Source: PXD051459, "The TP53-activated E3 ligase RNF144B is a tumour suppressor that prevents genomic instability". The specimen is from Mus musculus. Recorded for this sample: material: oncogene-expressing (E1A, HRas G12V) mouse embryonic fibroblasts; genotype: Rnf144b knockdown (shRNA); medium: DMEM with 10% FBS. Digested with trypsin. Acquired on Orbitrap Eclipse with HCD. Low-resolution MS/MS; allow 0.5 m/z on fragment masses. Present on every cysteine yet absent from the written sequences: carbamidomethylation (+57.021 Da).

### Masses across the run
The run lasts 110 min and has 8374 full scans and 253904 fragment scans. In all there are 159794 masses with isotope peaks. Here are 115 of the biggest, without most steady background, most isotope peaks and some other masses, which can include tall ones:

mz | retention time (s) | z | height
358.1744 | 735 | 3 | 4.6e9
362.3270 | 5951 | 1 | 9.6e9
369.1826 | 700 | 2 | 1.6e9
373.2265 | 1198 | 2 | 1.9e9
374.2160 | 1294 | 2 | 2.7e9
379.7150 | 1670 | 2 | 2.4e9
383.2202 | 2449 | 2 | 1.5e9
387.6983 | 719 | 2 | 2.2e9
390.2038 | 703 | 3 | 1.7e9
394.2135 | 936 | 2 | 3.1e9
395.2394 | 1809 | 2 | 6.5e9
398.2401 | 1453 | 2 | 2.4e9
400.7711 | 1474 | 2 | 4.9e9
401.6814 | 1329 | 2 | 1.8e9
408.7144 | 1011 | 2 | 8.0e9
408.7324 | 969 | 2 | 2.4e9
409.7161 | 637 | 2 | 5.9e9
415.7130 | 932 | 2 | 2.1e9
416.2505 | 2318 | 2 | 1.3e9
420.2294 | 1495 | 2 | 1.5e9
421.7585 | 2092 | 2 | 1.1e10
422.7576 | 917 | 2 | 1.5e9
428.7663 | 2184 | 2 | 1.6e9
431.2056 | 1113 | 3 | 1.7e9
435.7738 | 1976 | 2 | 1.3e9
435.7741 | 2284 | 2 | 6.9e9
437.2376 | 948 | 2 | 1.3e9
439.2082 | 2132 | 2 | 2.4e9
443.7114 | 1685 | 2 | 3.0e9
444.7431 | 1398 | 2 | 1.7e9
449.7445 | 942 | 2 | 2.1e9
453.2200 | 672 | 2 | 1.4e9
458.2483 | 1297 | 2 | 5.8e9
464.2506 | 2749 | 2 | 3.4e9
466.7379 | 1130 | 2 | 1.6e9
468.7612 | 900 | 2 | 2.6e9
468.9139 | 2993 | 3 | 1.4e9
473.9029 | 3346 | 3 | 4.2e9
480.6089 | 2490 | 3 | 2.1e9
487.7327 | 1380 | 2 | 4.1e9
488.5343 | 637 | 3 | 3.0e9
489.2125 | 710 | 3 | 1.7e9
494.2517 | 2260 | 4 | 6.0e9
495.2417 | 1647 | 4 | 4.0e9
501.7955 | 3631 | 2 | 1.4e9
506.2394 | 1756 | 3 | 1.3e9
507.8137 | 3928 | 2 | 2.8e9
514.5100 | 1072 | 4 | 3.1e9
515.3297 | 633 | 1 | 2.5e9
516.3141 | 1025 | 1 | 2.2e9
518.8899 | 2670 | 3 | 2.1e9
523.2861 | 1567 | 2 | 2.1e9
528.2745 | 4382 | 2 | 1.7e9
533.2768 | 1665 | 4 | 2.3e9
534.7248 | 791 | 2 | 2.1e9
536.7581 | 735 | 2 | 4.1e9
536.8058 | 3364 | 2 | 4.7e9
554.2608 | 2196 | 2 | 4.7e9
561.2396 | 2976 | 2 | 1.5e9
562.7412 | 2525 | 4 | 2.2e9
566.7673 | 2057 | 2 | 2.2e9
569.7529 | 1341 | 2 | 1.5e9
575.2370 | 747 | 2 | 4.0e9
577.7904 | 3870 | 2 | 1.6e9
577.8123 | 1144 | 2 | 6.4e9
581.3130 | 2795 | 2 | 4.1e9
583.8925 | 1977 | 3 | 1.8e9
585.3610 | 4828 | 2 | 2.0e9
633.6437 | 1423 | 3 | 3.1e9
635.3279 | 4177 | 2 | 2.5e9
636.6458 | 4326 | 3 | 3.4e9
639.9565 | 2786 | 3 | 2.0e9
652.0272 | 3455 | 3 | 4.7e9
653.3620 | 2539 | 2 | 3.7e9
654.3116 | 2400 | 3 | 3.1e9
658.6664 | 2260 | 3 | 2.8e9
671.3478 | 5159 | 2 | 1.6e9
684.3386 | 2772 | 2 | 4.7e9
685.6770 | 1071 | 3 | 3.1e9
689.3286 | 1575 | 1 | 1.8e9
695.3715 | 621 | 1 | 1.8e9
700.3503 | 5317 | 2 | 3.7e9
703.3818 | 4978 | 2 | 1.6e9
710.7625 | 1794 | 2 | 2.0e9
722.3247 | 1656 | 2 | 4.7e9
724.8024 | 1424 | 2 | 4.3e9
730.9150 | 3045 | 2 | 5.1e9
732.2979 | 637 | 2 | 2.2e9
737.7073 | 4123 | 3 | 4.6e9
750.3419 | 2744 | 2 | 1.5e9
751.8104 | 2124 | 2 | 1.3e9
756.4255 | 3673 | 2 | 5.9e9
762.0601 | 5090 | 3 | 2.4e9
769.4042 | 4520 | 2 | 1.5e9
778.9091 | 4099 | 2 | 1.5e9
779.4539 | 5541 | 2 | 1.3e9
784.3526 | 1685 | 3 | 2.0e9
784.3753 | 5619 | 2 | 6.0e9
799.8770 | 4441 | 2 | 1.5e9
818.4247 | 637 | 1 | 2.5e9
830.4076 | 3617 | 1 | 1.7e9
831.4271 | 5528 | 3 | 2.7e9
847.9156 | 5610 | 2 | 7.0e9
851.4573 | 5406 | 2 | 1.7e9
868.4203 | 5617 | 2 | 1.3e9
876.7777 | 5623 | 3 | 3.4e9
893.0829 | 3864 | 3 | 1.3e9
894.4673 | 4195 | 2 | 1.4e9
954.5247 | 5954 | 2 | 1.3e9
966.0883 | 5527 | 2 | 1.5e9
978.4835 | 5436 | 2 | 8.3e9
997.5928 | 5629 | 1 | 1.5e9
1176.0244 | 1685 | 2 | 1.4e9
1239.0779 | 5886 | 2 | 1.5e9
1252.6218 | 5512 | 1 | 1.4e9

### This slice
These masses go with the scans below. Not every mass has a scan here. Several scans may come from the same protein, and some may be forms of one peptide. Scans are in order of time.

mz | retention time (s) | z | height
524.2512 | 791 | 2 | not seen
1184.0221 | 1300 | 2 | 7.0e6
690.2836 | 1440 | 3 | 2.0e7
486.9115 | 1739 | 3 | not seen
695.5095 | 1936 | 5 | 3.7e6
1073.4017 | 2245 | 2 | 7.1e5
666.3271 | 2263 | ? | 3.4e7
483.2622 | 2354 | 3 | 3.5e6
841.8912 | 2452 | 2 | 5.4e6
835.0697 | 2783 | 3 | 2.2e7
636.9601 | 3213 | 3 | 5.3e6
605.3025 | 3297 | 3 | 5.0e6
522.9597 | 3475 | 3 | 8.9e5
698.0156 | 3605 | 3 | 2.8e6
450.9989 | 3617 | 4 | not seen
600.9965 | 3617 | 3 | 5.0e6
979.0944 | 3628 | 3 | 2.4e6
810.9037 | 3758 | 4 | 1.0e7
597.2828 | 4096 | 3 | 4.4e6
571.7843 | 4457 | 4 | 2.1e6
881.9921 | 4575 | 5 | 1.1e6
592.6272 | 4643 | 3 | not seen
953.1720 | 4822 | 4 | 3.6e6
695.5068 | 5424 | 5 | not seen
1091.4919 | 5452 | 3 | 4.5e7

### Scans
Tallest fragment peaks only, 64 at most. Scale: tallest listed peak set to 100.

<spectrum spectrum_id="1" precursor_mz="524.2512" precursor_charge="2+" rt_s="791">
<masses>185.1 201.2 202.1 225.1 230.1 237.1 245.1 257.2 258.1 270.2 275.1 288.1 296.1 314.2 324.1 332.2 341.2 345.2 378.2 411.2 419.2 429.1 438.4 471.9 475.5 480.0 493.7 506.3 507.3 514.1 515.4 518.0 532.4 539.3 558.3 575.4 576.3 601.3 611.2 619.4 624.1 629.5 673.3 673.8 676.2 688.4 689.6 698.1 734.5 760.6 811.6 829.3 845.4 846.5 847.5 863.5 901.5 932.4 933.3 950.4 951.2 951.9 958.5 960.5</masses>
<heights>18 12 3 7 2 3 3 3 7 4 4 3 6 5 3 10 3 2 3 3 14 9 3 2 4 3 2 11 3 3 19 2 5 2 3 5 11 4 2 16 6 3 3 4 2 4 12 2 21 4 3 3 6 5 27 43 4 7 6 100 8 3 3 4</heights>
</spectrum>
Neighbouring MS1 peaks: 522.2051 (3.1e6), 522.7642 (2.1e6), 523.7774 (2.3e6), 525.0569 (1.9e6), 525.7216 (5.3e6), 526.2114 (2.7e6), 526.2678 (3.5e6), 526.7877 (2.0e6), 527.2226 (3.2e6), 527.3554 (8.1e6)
First choice: PSEDSLSGQK
Certainty: near certain, 99%
Source protein: FMR1 autosomal homolog 2 (Fxr2, A0A991EKZ2)
Peaks accounted for: 185.1 (b(2)); 257.2 (y(2)-H2O); 296.1 (b(3)-H2O); 332.2 (y(3)); 411.2 (b(4)-H2O); 419.2 (y(4)); 429.1 (b(4)); 515.4 (precursor-H2O(2+)); 532.4 (y(5)); 611.2 (b(6)-H2O); 619.4 (y(6)); 734.5 (y(7)); 845.4 (y(8)-H2O); 863.5 (y(8)); 901.5 (b(9)); 932.4 (y(9)-H2O); 950.4 (y(9))

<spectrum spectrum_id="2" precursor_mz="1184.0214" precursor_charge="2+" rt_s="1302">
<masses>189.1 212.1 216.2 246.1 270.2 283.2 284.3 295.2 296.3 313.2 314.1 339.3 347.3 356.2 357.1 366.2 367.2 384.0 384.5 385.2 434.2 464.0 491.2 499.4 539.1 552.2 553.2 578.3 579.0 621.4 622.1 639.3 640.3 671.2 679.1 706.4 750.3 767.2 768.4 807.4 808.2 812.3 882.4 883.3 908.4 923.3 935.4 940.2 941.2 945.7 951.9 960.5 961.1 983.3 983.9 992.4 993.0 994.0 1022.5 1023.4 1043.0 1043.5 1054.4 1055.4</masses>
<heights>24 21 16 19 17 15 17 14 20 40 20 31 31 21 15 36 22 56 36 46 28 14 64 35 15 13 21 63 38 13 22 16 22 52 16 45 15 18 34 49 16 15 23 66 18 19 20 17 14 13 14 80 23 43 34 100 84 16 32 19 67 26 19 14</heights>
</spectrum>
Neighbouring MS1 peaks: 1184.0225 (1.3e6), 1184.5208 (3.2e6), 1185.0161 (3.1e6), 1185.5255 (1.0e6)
First choice: APNTPASGAN[+0.9840]GDGSM[+15.9949]SQTQSGSTVK
Certainty: very likely, 95%
Source protein: Protease 1 (P15636, Achromobacter lyticus), a common contaminant
Peaks accounted for: 246.1 (y(2)); 283.2 (b(3)); 347.3 (y(3)); 356.2 (a(4)); 366.2 (b(4)-H2O); 434.2 (y(4)); 491.2 (y(5)); 552.2 (b(6)); 578.3 (y(6)); 621.4 (b(7)-H2O); 639.3 (b(7)); 706.4 (y(7)); 750.3 (b(9)-NH3); 767.2 (b(9)); 807.4 (y(8)); 882.4 (b(10)); 908.4 (y(19)(2+)); 992.4 (y(21)(2+)); 1022.5 (y(10)); 1023.4 (y(10) M+1); 1043.0 (y(22)(2+)); 1054.4 (b(12)); 1055.4 (b(12) M+1)

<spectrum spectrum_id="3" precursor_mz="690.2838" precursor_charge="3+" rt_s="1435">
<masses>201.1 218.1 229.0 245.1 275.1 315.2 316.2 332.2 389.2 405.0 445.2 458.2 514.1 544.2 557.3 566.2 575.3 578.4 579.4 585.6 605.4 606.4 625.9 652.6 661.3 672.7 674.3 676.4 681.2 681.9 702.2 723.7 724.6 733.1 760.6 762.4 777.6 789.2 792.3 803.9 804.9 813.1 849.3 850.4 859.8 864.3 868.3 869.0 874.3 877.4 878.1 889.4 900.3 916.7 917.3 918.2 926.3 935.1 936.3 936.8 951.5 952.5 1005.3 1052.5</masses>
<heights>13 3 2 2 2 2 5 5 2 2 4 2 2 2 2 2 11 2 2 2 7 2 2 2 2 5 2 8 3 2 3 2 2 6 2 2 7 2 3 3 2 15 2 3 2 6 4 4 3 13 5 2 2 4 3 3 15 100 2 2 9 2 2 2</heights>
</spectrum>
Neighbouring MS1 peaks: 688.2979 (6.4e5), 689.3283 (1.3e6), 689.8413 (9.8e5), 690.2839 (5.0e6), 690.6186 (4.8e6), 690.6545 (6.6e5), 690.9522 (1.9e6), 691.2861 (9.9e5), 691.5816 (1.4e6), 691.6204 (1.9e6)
First choice: SLDECCHSESSTACLNAK
Certainty: near certain, 99%
Source protein: Vitamin D-binding protein (GC, Q3MHN5, Bos taurus), a common contaminant
Peaks accounted for: 201.1 (b(2)); 218.1 (y(2)); 316.2 (b(3)); 332.2 (y(3)); 445.2 (b(4)); 575.3 (y(11)-H2O(2+)); 676.4 (y(6)); 813.1 (y(14)(2+) or b(14)(2+)); 864.3 (y(8)); 874.3 (a(7)); 877.4 (y(15)(2+)); 917.3 (b(16)-H2O(2+)); 935.1 (y(16)(2+)); 951.5 (y(9)); 952.5 (y(9) M+1)

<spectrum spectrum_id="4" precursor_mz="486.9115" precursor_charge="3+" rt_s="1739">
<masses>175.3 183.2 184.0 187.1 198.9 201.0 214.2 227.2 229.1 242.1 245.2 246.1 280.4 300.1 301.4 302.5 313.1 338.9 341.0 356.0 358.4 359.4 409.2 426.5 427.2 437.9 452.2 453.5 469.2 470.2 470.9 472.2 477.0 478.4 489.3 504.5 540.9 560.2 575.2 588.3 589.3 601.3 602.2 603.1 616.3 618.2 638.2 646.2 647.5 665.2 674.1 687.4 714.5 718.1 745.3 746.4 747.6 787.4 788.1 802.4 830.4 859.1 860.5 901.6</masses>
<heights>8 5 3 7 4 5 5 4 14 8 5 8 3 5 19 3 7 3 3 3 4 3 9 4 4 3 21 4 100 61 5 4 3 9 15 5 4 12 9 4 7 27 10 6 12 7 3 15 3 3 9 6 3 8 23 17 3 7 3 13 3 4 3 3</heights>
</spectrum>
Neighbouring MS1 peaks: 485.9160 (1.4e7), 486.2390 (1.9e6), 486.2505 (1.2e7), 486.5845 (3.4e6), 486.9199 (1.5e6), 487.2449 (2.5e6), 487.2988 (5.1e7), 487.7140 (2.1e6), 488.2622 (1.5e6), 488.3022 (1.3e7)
First choice: DRTESGVLPEEAR
Certainty: near certain, 98%
Source protein: ATP-dependent RNA helicase DDX24 (Ddx24, Q9ESV0)
Peaks accounted for: 175.3 (y(1)); 229.1 (y(2)-NH3); 246.1 (y(2)); 301.4 (y(5)(2+)); 469.2 (b(9)-H2O(2+)); 478.4 (b(9)(2+)); 589.3 (b(5)); 601.3 (y(5)); 602.2 (y(5) M+1); 646.2 (b(6)); 714.5 (y(6)); 745.3 (b(7))

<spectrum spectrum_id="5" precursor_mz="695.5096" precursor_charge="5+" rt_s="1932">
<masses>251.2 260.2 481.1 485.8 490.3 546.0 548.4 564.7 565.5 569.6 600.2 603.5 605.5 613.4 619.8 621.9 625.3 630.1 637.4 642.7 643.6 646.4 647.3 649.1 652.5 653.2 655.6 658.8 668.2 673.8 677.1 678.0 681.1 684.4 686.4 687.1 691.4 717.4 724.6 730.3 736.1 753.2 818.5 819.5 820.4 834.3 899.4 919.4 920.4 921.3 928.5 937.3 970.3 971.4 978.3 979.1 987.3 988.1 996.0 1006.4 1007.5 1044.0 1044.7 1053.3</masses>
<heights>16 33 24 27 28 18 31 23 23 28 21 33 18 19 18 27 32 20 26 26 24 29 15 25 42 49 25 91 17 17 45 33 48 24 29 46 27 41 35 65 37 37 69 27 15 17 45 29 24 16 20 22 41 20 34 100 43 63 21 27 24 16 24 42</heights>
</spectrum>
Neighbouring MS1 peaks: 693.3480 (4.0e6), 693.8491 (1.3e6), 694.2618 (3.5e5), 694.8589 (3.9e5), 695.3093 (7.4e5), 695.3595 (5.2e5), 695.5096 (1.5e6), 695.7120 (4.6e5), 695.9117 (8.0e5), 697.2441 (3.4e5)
First choice: EQHQHSDLDSNQTHSAGTMTSSSSTTNIDDLK selected as M+1
Certainty: very likely, 90%
Source protein: Cytoskeleton-associated protein 5 (Ckap5, A2AGT5)
Peaks accounted for: 260.2 (y(2)); 490.3 (y(4)); 546.0 (b(9)(2+)); 603.5 (y(5)); 625.3 (b(17)(3+)); 646.4 (b(11)(2+)); 658.8 (b(18)(3+)); 717.4 (y(6)); 736.1 (b(20)(3+)); 818.5 (y(7)); 819.5 (y(7) M+1); 834.3 (a(7)); 919.4 (y(8)); 937.3 (b(17)(2+)); 987.3 (b(18)(2+)); 1006.4 (y(9)); 1044.0 (b(19)-H2O(2+)); 1053.3 (b(19)(2+))

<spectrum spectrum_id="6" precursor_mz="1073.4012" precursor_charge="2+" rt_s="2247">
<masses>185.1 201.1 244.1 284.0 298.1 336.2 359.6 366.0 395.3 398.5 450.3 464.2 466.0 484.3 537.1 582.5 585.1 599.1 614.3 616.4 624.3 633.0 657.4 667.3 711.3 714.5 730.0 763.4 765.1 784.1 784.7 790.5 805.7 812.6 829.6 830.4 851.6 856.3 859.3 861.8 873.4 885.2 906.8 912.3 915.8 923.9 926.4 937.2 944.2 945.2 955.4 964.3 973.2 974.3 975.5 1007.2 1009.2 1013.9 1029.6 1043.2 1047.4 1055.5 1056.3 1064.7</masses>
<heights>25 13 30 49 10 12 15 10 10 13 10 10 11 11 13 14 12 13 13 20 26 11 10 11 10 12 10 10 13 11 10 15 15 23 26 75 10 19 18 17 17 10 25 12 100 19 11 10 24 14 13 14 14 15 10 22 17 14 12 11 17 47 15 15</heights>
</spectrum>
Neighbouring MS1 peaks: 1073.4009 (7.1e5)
First choice: EADPADESGGSWCCSSTDSK
Certainty: near certain, 99%
Source protein: Serine/threonine-protein kinase RIO2 (Riok2, Q9CQS5)
Peaks accounted for: 201.1 (b(2)); 298.1 (b(3)-H2O); 450.3 (y(4)); 484.3 (b(5)); 537.1 (y(5)); 599.1 (b(6)); 624.3 (y(6)); 784.1 (y(7)); 915.8 (y(17)(2+)); 926.4 (y(8)-H2O); 944.2 (y(8)); 945.2 (y(8) M+1); 1009.2 (y(19)(2+)); 1064.7 (precursor-H2O(2+))

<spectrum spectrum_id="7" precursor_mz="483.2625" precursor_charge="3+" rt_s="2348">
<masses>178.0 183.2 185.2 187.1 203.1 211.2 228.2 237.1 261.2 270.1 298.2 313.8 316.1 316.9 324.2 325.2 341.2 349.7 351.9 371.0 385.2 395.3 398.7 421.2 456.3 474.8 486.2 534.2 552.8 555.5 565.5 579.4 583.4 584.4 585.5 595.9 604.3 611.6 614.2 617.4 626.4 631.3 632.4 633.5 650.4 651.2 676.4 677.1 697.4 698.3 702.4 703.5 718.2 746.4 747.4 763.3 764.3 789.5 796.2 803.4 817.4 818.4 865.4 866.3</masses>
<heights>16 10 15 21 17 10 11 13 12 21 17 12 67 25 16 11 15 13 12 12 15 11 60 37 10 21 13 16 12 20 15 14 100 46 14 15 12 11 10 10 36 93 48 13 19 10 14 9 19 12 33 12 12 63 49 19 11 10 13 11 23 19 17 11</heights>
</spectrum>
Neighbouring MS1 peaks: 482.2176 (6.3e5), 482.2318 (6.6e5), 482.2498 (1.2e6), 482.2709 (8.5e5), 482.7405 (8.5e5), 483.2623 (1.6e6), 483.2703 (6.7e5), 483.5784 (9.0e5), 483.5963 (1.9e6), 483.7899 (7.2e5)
First choice: REVVVYAPLCNK
Certainty: near certain, 99%
Source protein: Lymphocyte-specific helicase (Hells, Q60848)
Peaks accounted for: 261.2 (y(2)); 316.1 (y(5)(2+)); 351.9 (y(6)(2+)); 385.2 (b(3)); 421.2 (y(3)); 456.3 (a(4)); 534.2 (y(4)); 583.4 (b(5)); 584.4 (b(5) M+1); 631.3 (y(5)); 632.4 (y(5) M+1); 702.4 (y(6)); 703.5 (y(6) M+1); 746.4 (b(6)); 817.4 (b(7)); 865.4 (y(7)); 866.3 (y(7) M+1)

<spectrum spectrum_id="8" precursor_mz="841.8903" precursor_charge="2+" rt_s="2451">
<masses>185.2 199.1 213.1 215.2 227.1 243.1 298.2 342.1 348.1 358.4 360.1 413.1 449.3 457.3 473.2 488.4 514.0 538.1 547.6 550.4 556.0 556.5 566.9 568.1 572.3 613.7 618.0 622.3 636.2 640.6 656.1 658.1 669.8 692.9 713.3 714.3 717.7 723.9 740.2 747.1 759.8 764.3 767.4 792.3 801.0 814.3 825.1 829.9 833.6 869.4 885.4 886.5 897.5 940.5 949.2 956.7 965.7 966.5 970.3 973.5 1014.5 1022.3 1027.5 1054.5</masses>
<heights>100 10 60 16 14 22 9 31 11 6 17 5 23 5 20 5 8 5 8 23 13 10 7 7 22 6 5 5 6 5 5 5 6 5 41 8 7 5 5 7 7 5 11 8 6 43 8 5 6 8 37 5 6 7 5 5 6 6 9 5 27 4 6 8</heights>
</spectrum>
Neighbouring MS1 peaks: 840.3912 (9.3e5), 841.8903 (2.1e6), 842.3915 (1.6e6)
First choice: VLEDDPEATYTTSGGK
Certainty: near certain, 99%
Source protein: Ephrin type-A receptor 2 (Epha2, Q03145)
Peaks accounted for: 185.2 (a(2)); 213.1 (b(2)); 243.1 (y(3)-H2O); 342.1 (b(3)); 348.1 (y(4)); 449.3 (y(5)); 457.3 (b(4)); 550.4 (y(6)); 556.5 (y(11)(2+)); 572.3 (b(5)); 713.3 (y(7)); 714.3 (y(7) M+1); 814.3 (y(8)); 869.4 (b(8)); 885.4 (y(9)); 886.5 (y(9) M+1); 970.3 (b(9)); 1014.5 (y(10))

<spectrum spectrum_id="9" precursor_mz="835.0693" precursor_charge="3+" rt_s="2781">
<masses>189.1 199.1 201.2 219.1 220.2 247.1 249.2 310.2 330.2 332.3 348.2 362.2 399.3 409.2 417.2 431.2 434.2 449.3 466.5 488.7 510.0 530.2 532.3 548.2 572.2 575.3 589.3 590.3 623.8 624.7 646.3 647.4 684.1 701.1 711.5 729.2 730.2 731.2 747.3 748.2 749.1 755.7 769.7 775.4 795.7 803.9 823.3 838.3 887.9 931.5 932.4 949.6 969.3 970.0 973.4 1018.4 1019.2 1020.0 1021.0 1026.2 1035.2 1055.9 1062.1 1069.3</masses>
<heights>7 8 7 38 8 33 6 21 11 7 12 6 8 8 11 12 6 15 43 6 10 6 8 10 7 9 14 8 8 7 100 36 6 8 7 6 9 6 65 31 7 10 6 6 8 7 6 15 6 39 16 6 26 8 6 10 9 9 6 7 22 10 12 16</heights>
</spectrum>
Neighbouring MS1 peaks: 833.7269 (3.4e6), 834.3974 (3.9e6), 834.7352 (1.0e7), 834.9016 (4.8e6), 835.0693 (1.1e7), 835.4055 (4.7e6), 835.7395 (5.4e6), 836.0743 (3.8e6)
First choice: unidentified

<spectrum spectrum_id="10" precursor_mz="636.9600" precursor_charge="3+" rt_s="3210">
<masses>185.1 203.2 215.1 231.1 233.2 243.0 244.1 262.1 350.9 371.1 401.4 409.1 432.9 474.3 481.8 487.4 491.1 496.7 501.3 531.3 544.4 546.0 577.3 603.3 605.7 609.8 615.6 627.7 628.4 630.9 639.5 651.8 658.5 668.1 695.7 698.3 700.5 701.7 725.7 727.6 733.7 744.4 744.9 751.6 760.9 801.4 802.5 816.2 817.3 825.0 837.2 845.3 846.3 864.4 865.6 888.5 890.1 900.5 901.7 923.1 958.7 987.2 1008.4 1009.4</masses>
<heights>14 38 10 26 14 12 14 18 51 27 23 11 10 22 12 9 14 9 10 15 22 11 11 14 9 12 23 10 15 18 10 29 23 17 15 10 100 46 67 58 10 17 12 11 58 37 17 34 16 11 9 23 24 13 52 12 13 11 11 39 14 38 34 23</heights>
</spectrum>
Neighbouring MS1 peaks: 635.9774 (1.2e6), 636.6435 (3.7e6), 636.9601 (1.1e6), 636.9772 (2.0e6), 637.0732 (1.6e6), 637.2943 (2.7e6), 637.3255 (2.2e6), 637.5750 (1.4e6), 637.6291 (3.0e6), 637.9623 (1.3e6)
First choice: EMQADDELLHPVGPDDK
Certainty: near certain, 99%
Source protein: Serine/threonine-protein kinase RIO2 (Riok2, Q9CQS5)
Peaks accounted for: 233.2 (a(2)); 243.0 (b(2)-H2O); 262.1 (y(2)); 371.1 (b(3)-H2O); 432.9 (y(8)(2+)); 474.3 (y(4)); 531.3 (y(5)); 546.0 (y(10)(2+)); 668.1 (y(12)(2+)); 725.7 (y(13)(2+)); 727.6 (y(7)); 760.9 (y(14)(2+)); 825.0 (y(15)(2+)); 864.4 (y(8))

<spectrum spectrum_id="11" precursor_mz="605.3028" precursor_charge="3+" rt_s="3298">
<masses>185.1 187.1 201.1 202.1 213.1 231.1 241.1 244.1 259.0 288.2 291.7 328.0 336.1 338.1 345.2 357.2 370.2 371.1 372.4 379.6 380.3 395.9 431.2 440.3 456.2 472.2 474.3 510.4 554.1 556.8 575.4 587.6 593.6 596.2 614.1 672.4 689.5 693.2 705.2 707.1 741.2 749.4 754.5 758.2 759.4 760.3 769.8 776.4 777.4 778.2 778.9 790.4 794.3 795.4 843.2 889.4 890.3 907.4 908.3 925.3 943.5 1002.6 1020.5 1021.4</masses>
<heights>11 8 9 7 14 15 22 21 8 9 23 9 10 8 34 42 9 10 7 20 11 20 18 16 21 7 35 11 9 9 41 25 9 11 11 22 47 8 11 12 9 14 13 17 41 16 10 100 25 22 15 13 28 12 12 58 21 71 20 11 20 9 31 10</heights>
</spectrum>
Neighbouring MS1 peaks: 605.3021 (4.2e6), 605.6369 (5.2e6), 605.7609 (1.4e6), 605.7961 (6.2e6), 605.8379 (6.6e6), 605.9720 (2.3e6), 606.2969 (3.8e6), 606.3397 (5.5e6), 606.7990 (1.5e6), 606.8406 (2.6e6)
First choice: EEESLHSIISNTEAVR
Certainty: near certain, 99%
Source protein: Heat shock protein 75 kDa, mitochondrial (Trap1, Q9CQN1)
Peaks accounted for: 231.1 (a(2)); 259.0 (b(2)); 288.2 (y(5)(2+)); 345.2 (y(3)); 370.2 (b(3)-H2O); 456.2 (y(4)-H2O); 474.3 (y(4)); 575.4 (y(5)); 614.1 (y(11)(2+)); 689.5 (y(6)); 759.4 (y(7)-NH3); 760.3 (y(7)-NH3 M+1); 776.4 (y(7)); 777.4 (y(7) M+1); 794.3 (b(7)-H2O); 795.4 (b(7)-H2O M+1); 843.2 (y(15)(2+)); 889.4 (y(8)); 890.3 (y(8) M+1); 907.4 (b(8)-H2O); 908.3 (b(8)-H2O M+1); 925.3 (b(8)); 1002.6 (y(9)); 1020.5 (b(9)-H2O); 1021.4 (b(9)-H2O M+1)

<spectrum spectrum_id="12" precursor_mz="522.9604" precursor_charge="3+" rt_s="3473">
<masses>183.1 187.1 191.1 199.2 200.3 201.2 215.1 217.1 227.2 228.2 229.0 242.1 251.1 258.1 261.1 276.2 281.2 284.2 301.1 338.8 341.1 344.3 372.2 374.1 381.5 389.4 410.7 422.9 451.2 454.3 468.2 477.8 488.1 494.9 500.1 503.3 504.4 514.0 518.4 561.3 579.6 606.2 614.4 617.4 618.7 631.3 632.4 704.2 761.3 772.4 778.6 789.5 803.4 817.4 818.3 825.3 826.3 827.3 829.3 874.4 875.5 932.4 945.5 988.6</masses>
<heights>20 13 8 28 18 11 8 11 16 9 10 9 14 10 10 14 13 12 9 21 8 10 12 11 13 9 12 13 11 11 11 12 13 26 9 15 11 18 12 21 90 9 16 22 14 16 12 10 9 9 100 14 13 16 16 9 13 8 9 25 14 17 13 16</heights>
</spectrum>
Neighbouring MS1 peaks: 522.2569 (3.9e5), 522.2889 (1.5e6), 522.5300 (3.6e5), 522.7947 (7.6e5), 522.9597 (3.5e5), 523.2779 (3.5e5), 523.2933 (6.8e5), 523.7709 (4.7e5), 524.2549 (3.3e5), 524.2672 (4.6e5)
First choice: HLLSQPLFQENLK
Certainty: near certain, 99%
Source protein: ATP-dependent RNA helicase DDX24 (Ddx24, Q9ESV0)
Peaks accounted for: 251.1 (b(2)); 338.8 (b(6)(2+)); 374.1 (y(3)); 494.9 (y(8)(2+)); 503.3 (y(4)); 579.6 (b(5)); 631.3 (y(5)); 778.6 (y(6)); 789.5 (b(7)); 988.6 (y(8))

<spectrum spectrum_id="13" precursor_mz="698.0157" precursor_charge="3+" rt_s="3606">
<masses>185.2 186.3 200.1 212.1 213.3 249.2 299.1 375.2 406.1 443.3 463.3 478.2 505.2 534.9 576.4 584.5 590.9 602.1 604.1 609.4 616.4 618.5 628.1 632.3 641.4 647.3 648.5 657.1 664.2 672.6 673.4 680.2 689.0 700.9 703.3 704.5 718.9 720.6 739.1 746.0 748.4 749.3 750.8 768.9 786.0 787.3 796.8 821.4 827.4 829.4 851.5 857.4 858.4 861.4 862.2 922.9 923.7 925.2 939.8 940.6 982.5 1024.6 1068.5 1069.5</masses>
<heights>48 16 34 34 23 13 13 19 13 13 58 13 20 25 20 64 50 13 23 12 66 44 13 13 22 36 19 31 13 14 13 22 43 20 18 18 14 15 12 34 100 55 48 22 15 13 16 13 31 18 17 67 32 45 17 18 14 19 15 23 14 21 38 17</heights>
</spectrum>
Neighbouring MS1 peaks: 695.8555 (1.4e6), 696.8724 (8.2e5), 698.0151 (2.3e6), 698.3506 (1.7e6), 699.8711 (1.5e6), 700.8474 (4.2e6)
First choice: SCTRPPSAPNYLTAIGMGAK
Certainty: near certain, 99%
Source protein: Ephrin type-A receptor 2 (Epha2, Q03145)
Peaks accounted for: 200.1 (y(2)-H2O); 406.1 (y(4)); 463.3 (y(5)); 505.2 (b(4)); 534.9 (b(10)(2+)); 602.1 (b(5)); 616.4 (b(11)(2+)); 618.5 (y(12)(2+)); 647.3 (y(7)); 746.0 (y(15)(2+)); 748.4 (y(8)); 749.3 (y(8) M+1); 857.4 (b(8)); 858.4 (b(8) M+1); 861.4 (y(9)); 922.9 (y(18)(2+)); 1024.6 (y(10)); 1068.5 (b(10)); 1069.5 (b(10) M+1)

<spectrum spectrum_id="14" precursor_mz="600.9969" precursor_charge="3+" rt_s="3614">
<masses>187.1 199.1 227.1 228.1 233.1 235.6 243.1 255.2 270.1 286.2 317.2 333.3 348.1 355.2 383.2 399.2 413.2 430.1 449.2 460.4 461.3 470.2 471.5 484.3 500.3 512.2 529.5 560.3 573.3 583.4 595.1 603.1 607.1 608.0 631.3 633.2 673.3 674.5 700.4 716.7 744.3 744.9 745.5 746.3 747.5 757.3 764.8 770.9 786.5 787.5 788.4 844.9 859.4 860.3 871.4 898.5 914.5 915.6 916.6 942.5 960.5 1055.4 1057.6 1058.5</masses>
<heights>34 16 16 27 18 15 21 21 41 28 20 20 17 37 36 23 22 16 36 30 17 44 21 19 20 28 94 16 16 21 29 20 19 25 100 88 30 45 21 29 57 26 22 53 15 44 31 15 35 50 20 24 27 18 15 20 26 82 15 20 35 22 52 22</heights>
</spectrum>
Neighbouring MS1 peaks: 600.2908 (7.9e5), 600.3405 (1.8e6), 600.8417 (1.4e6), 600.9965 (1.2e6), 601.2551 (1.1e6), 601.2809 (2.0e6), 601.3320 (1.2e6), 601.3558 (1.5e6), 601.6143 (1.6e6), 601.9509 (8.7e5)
First choice: RFTPEIPTLLYHGTR
Certainty: near certain, 99%
Source protein: Lymphocyte-specific helicase (Hells, Q60848)
Peaks accounted for: 235.6 (y(4)(2+)); 286.2 (b(2)-H2O); 317.2 (y(5)(2+)); 333.3 (y(3)); 430.1 (y(7)(2+)); 470.2 (y(4)); 500.3 (y(13)(3+)); 529.5 (y(9)(2+)); 595.1 (precursor-H2O(3+)); 631.3 (b(5)); 633.2 (y(5)); 744.3 (b(6)); 746.3 (y(6)); 747.5 (y(6) M+1); 859.4 (y(7)); 860.3 (y(7) M+1); 942.5 (b(8) or y(8)-H2O); 960.5 (y(8)); 1057.6 (y(9)); 1058.5 (y(9) M+1)

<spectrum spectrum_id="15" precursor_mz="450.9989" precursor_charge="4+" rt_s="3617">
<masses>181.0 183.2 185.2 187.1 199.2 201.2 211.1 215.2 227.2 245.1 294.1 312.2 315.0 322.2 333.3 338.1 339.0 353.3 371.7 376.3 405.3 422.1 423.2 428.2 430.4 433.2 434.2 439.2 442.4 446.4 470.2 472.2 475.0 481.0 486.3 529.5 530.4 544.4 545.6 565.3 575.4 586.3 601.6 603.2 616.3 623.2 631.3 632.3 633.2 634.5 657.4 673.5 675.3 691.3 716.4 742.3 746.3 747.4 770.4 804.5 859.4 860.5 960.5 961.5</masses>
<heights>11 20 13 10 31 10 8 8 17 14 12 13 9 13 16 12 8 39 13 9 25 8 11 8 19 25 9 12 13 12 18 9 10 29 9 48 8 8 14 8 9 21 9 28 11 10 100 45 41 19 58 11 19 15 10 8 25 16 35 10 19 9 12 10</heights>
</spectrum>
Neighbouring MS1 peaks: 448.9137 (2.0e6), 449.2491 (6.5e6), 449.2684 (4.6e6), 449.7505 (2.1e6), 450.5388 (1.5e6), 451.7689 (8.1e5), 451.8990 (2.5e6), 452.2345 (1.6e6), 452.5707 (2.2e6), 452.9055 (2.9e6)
Same neutral mass as scan 14, at another charge and at about the same time. Shared peaks include scan 14's b(5), y(3), y(4), y(6), y(7), y(7)(2+), y(8) and y(9)(2+).
First choice: RFTPEIPTLLYHGTR
Certainty: near certain, 99%
Source protein: Lymphocyte-specific helicase (Hells, Q60848)
Peaks accounted for: 333.3 (y(3)); 353.3 (y(9)(3+)); 405.3 (b(3)); 430.4 (y(7)(2+)); 470.2 (y(4)); 481.0 (y(8)(2+)); 529.5 (y(9)(2+)); 616.3 (y(5)-NH3); 631.3 (b(5)); 632.3 (b(5) M+1); 657.4 (b(11)-H2O(2+)); 746.3 (y(6)); 747.4 (y(6) M+1); 859.4 (y(7)); 860.5 (y(7) M+1); 960.5 (y(8))

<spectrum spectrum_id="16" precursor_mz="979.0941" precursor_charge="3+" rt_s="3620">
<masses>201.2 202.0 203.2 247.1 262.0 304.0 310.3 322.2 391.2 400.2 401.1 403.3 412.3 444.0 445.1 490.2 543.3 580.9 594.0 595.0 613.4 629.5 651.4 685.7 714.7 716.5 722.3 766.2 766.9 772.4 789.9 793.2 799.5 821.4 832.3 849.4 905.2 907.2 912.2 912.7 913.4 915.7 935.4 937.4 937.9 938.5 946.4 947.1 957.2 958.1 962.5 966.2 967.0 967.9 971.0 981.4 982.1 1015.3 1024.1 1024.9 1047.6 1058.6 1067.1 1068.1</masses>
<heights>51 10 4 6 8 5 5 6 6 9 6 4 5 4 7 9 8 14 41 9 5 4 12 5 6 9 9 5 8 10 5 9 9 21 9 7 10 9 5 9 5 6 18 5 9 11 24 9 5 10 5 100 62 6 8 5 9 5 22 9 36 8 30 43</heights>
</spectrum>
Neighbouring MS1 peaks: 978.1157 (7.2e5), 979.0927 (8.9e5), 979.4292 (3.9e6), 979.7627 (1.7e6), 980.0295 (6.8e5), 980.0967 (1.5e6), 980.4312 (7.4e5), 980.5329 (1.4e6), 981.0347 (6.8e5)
First choice: TVMDGGLESDGPNMTEN[+0.9840]GLEDESRPQR
Certainty: very likely, 90%
Source protein: FMR1 autosomal homolog 2 (Fxr2, A0A991EKZ2)
Peaks accounted for: 201.2 (b(2)); 322.2 (y(5)(2+)); 400.2 (y(3)); 543.3 (b(6)-H2O); 594.0 (y(10)(2+)); 651.4 (y(11)(2+)); 772.4 (y(6)); 832.3 (y(14)(2+)); 912.7 (y(25)(3+)); 937.4 (y(16)(2+)); 966.2 (y(17)(2+)); 1067.1 (y(19)(2+))

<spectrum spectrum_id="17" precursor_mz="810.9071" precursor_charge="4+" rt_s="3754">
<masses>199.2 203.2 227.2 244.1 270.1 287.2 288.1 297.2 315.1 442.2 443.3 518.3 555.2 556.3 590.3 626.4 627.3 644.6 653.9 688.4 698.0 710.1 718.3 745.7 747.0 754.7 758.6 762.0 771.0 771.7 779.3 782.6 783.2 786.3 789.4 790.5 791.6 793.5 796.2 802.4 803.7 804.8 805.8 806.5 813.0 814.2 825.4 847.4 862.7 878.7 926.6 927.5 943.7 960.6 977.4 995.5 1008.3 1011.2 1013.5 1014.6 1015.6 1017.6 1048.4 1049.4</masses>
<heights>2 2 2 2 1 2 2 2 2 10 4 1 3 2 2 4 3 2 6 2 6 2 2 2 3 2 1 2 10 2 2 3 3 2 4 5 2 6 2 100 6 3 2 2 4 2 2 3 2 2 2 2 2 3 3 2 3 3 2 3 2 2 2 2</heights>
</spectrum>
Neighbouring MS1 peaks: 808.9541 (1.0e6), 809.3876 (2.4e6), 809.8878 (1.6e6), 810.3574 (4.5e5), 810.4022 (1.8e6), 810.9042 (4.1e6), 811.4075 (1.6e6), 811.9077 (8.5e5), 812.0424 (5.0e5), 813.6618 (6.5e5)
First choice: SGENNSCVEEIIREMTWLPPLSAIQAPAK
Certainty: long shot, 25%
Peaks accounted for: 315.1 (y(3)); 747.0 (y(14)(2+)); 977.4 (b(9))

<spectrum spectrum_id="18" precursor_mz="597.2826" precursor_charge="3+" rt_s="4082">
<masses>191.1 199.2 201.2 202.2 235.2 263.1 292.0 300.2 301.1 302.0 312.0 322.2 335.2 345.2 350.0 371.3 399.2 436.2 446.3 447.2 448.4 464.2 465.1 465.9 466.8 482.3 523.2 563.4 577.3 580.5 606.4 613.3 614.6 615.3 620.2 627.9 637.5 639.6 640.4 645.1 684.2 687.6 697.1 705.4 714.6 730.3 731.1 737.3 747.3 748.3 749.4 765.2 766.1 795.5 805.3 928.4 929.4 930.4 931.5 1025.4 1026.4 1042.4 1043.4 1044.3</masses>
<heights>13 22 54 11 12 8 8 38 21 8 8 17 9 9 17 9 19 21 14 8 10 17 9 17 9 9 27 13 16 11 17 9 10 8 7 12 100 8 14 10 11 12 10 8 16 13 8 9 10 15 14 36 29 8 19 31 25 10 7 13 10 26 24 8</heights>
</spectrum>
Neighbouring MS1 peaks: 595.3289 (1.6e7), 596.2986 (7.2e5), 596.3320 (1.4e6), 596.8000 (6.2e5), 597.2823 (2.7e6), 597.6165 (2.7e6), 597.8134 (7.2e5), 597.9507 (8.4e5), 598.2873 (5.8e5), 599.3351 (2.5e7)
First choice: SIVVYWNYQNSTCR
Certainty: near certain, 99%
Source protein: Protease 1 (P15636, Achromobacter lyticus), a common contaminant
Peaks accounted for: 201.2 (b(2)); 300.2 (b(3)); 335.2 (y(2)); 371.3 (a(4)); 399.2 (b(4)); 436.2 (y(3)); 523.2 (y(4)); 577.3 (b(9)(2+)); 620.2 (y(5)-NH3); 747.3 (y(6)-H2O); 748.3 (b(6) or y(6)-NH3); 765.2 (y(6)); 795.5 (y(12)(2+)); 928.4 (y(7)); 1025.4 (b(8) or y(8)-NH3); 1042.4 (y(8))

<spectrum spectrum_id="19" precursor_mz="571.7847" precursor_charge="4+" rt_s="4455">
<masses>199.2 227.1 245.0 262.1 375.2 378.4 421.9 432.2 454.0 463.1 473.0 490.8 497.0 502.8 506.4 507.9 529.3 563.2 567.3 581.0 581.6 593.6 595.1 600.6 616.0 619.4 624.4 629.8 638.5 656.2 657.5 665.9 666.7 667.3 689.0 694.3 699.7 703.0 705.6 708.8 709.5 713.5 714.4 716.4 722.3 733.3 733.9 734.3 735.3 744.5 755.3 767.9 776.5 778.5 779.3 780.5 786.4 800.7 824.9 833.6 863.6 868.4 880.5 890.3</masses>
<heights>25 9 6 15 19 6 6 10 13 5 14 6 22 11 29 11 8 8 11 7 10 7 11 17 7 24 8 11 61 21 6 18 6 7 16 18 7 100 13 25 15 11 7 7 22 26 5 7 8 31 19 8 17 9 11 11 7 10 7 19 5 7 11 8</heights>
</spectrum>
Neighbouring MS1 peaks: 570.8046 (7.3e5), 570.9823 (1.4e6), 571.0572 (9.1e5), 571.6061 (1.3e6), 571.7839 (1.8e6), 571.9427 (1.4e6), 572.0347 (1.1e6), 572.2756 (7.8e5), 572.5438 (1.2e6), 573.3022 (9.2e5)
First choice: LGNHGLIHGDFNEFNLMLDK
Certainty: near certain, 99%
Source protein: Serine/threonine-protein kinase RIO2 (Riok2, Q9CQS5)
Peaks accounted for: 262.1 (y(2)); 375.2 (y(3)); 506.4 (y(4)); 507.9 (b(10)(2+)); 567.3 (precursor-H2O(4+)); 581.6 (b(11)(2+)); 619.4 (y(5)); 638.5 (b(12)(2+)); 703.0 (b(13)(2+)); 705.6 (y(18)(3+) or b(7)); 716.4 (y(6)-NH3); 722.3 (y(12)(2+)); 733.3 (y(6)); 776.5 (b(14)(2+)); 833.6 (b(15)(2+)); 880.5 (y(7)); 890.3 (b(16)(2+))

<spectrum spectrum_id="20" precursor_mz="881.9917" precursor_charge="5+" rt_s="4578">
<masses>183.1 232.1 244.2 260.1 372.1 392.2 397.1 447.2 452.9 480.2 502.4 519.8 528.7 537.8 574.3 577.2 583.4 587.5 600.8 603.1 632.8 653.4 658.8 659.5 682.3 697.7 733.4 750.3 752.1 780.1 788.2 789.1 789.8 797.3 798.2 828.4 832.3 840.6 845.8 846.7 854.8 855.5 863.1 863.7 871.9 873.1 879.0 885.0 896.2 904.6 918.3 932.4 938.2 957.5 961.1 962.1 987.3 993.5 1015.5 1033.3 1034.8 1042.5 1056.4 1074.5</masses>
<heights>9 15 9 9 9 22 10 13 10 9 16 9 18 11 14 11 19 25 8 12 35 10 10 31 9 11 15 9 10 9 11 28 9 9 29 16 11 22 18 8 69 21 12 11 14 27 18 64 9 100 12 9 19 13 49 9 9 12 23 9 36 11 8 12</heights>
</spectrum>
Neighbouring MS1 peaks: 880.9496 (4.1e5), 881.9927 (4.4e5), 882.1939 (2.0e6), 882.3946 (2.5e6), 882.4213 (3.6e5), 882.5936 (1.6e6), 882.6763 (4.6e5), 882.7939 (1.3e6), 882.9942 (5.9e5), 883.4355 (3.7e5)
First choice: AYHPQCFTCVVCACPLEGTSFIVDQANQPHCVPDYHK
Certainty: near certain, 99%
Source protein: Zyxin (Zyx, Q62523)
Peaks accounted for: 372.1 (b(3)); 447.2 (y(3)); 452.9 (b(7)(2+)); 583.4 (b(9)(2+)); 632.8 (b(10)(2+)); 659.5 (y(5)); 682.3 (b(11)(2+)); 854.8 (y(14)(2+)); 885.0 (y(23)(3+)); 904.6 (b(7) or y(15)(2+)); 918.3 (y(7)); 961.1 (y(16)(2+)); 987.3 (b(8)-H2O); 1034.8 (y(17)(2+))

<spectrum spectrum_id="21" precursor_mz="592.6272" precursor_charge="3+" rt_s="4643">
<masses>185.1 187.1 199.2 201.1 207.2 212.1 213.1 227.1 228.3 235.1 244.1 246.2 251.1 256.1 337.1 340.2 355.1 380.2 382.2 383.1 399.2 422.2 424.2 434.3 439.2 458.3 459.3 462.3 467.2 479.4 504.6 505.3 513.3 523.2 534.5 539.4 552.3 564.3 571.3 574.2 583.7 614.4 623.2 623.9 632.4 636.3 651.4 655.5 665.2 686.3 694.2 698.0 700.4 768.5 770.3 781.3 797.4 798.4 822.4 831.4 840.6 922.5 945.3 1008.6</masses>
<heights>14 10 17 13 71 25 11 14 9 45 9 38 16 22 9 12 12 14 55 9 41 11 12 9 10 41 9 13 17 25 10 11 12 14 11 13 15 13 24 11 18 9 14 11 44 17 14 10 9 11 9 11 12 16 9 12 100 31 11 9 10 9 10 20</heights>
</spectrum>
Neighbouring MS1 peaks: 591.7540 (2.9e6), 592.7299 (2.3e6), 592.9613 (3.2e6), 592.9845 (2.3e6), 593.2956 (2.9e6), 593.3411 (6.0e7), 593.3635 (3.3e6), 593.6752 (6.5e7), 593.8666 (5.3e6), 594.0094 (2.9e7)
First choice: AYFMPASPNPELPDVK
Certainty: near certain, 99%
Source protein: Vitamin D-binding protein (GC, Q3MHN5, Bos taurus), a common contaminant
Peaks accounted for: 207.2 (a(2)); 235.1 (b(2)); 246.2 (y(2)); 382.2 (b(3)); 383.1 (b(3) M+1); 399.2 (y(7)(2+)); 424.2 (b(8)-H2O(2+)); 458.3 (y(4)); 459.3 (y(4) M+1); 571.3 (y(5)); 632.4 (y(12)(2+)); 698.0 (y(13)(2+)); 700.4 (y(6)); 797.4 (y(7)); 798.4 (y(7) M+1); 1008.6 (y(9))

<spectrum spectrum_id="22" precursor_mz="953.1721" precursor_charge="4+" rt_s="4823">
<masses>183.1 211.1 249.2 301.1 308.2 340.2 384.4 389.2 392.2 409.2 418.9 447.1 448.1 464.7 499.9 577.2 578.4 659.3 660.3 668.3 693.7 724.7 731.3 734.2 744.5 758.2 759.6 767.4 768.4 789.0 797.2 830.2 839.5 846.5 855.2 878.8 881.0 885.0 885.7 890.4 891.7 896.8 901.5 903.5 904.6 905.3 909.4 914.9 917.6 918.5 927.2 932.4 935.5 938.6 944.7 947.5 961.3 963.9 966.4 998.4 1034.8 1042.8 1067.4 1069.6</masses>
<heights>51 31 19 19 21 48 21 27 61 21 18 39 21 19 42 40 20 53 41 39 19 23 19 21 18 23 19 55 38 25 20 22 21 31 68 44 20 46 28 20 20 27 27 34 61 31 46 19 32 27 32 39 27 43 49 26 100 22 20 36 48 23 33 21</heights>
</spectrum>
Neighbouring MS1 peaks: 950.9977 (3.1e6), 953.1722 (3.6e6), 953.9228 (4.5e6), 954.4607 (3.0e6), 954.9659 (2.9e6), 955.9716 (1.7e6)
Compared with scan 20, the neutral mass is about 596.26 Da lighter. The peaks in common include that scan's y(5), y(7), y(16)(2+), y(17)(2+) and y(23)(3+). Shifted by that mass, divided by the ion's charge: scan 20's b(11)(2+) to 384.4 (b(6)(2+) here).
First choice: CFTCVVCACPLEGTSFIVDQANQPHCVPDYHK
Certainty: near certain, 99%
Source protein: Zyxin (Zyx, Q62523)
Peaks accounted for: 308.2 (b(2)); 384.4 (b(6)(2+)); 409.2 (b(3)); 659.3 (y(5)); 668.3 (b(5)); 767.4 (b(6)); 885.0 (y(23)(3+)); 901.5 (y(7)-NH3); 904.6 (y(15)(2+)); 918.5 (y(7)); 927.2 (b(7)); 961.3 (y(16)(2+)); 998.4 (b(8)); 1034.8 (y(17)(2+))

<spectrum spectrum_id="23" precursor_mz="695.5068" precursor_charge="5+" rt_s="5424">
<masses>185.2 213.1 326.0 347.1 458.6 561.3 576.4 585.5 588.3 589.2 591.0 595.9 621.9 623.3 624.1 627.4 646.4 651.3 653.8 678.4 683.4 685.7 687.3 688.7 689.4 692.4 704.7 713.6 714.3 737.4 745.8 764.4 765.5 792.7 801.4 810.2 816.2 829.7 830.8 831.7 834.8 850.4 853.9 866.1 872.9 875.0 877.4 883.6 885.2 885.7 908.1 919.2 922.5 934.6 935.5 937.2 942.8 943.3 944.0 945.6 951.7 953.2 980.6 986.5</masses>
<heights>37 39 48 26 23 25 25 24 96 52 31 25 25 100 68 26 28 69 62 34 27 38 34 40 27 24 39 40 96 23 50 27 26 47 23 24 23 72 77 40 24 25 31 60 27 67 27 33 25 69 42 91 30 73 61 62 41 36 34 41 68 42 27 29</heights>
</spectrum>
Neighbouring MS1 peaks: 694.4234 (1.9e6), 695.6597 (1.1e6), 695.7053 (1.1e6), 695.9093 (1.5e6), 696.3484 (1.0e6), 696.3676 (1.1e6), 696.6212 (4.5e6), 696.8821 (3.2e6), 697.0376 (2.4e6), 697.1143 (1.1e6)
First choice: unidentified

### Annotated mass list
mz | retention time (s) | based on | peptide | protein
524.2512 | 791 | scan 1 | PSEDSLSGQK | Fxr2
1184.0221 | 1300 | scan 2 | APNTPASGAN[+0.9840]GDGSM[+15.9949]SQTQSGSTVK | Protease 1 (P15636) of Achromobacter lyticus, a contaminant
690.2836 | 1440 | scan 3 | SLDECCHSESSTACLNAK | GC of Bos taurus, a contaminant
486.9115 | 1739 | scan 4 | DRTESGVLPEEAR | Ddx24
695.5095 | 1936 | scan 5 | EQHQHSDLDSNQTHSAGTMTSSSSTTNIDDLK selected as M+1 | Ckap5
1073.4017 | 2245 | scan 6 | EADPADESGGSWCCSSTDSK | Riok2
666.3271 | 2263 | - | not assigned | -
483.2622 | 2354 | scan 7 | REVVVYAPLCNK | Hells
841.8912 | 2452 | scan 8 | VLEDDPEATYTTSGGK | Epha2
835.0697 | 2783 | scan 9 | not assigned | -
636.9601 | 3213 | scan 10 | EMQADDELLHPVGPDDK | Riok2
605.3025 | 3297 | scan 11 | EEESLHSIISNTEAVR | Trap1
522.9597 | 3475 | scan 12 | HLLSQPLFQENLK | Ddx24
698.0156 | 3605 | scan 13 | SCTRPPSAPNYLTAIGMGAK | Epha2
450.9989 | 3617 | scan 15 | RFTPEIPTLLYHGTR | Hells
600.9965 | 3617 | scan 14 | RFTPEIPTLLYHGTR | Hells
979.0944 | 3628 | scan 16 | TVMDGGLESDGPNMTEN[+0.9840]GLEDESRPQR | Fxr2
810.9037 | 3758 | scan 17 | SGENNSCVEEIIREMTWLPPLSAIQAPAK (only a guess) | -
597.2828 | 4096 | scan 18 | SIVVYWNYQNSTCR | Protease 1 (P15636) of Achromobacter lyticus, a contaminant
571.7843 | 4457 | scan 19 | LGNHGLIHGDFNEFNLMLDK | Riok2
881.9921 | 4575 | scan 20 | AYHPQCFTCVVCACPLEGTSFIVDQANQPHCVPDYHK | Zyx
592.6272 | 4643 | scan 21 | AYFMPASPNPELPDVK | GC of Bos taurus, a contaminant
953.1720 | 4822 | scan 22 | CFTCVVCACPLEGTSFIVDQANQPHCVPDYHK | Zyx
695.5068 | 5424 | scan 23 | not assigned | -
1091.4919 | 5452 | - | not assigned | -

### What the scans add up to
- Scans 1 and 16: 2 peptides of FMR1 autosomal homolog 2 (Fxr2, A0A991EKZ2). These scans cover residues 635-661 and 709-718 of its 749 residues.
- Scans 2 and 18: 2 peptides of Protease 1 (P15636, Achromobacter lyticus), a common contaminant. These scans cover residues 273-311 of its 653 residues.
- Scans 3 and 21: 2 peptides of Vitamin D-binding protein (GC, Q3MHN5, Bos taurus), a common contaminant. These scans cover residues 311-326 and 370-387 of its 474 residues.
- Scans 4 and 12: 2 peptides of ATP-dependent RNA helicase DDX24 (Ddx24, Q9ESV0). These scans cover residues 292-304 and 794-806 of its 857 residues.
- Scans 6, 10 and 19: 3 peptides of Serine/threonine-protein kinase RIO2 (Riok2, Q9CQS5). These scans cover residues 219-238, 308-324 and 355-374 of its 547 residues.
- Scans 7, 14 and 15: 2 peptides of Lymphocyte-specific helicase (Hells, Q60848). These scans cover residues 275-289 and 447-458 of its 821 residues.
- Scans 8 and 13: 2 peptides of Ephrin type-A receptor 2 (Epha2, Q03145). These scans cover residues 325-344 and 764-779 of its 977 residues.
- Scans 20 and 22: 2 peptides of Zyxin (Zyx, Q62523). These scans cover residues 454-490 of its 564 residues.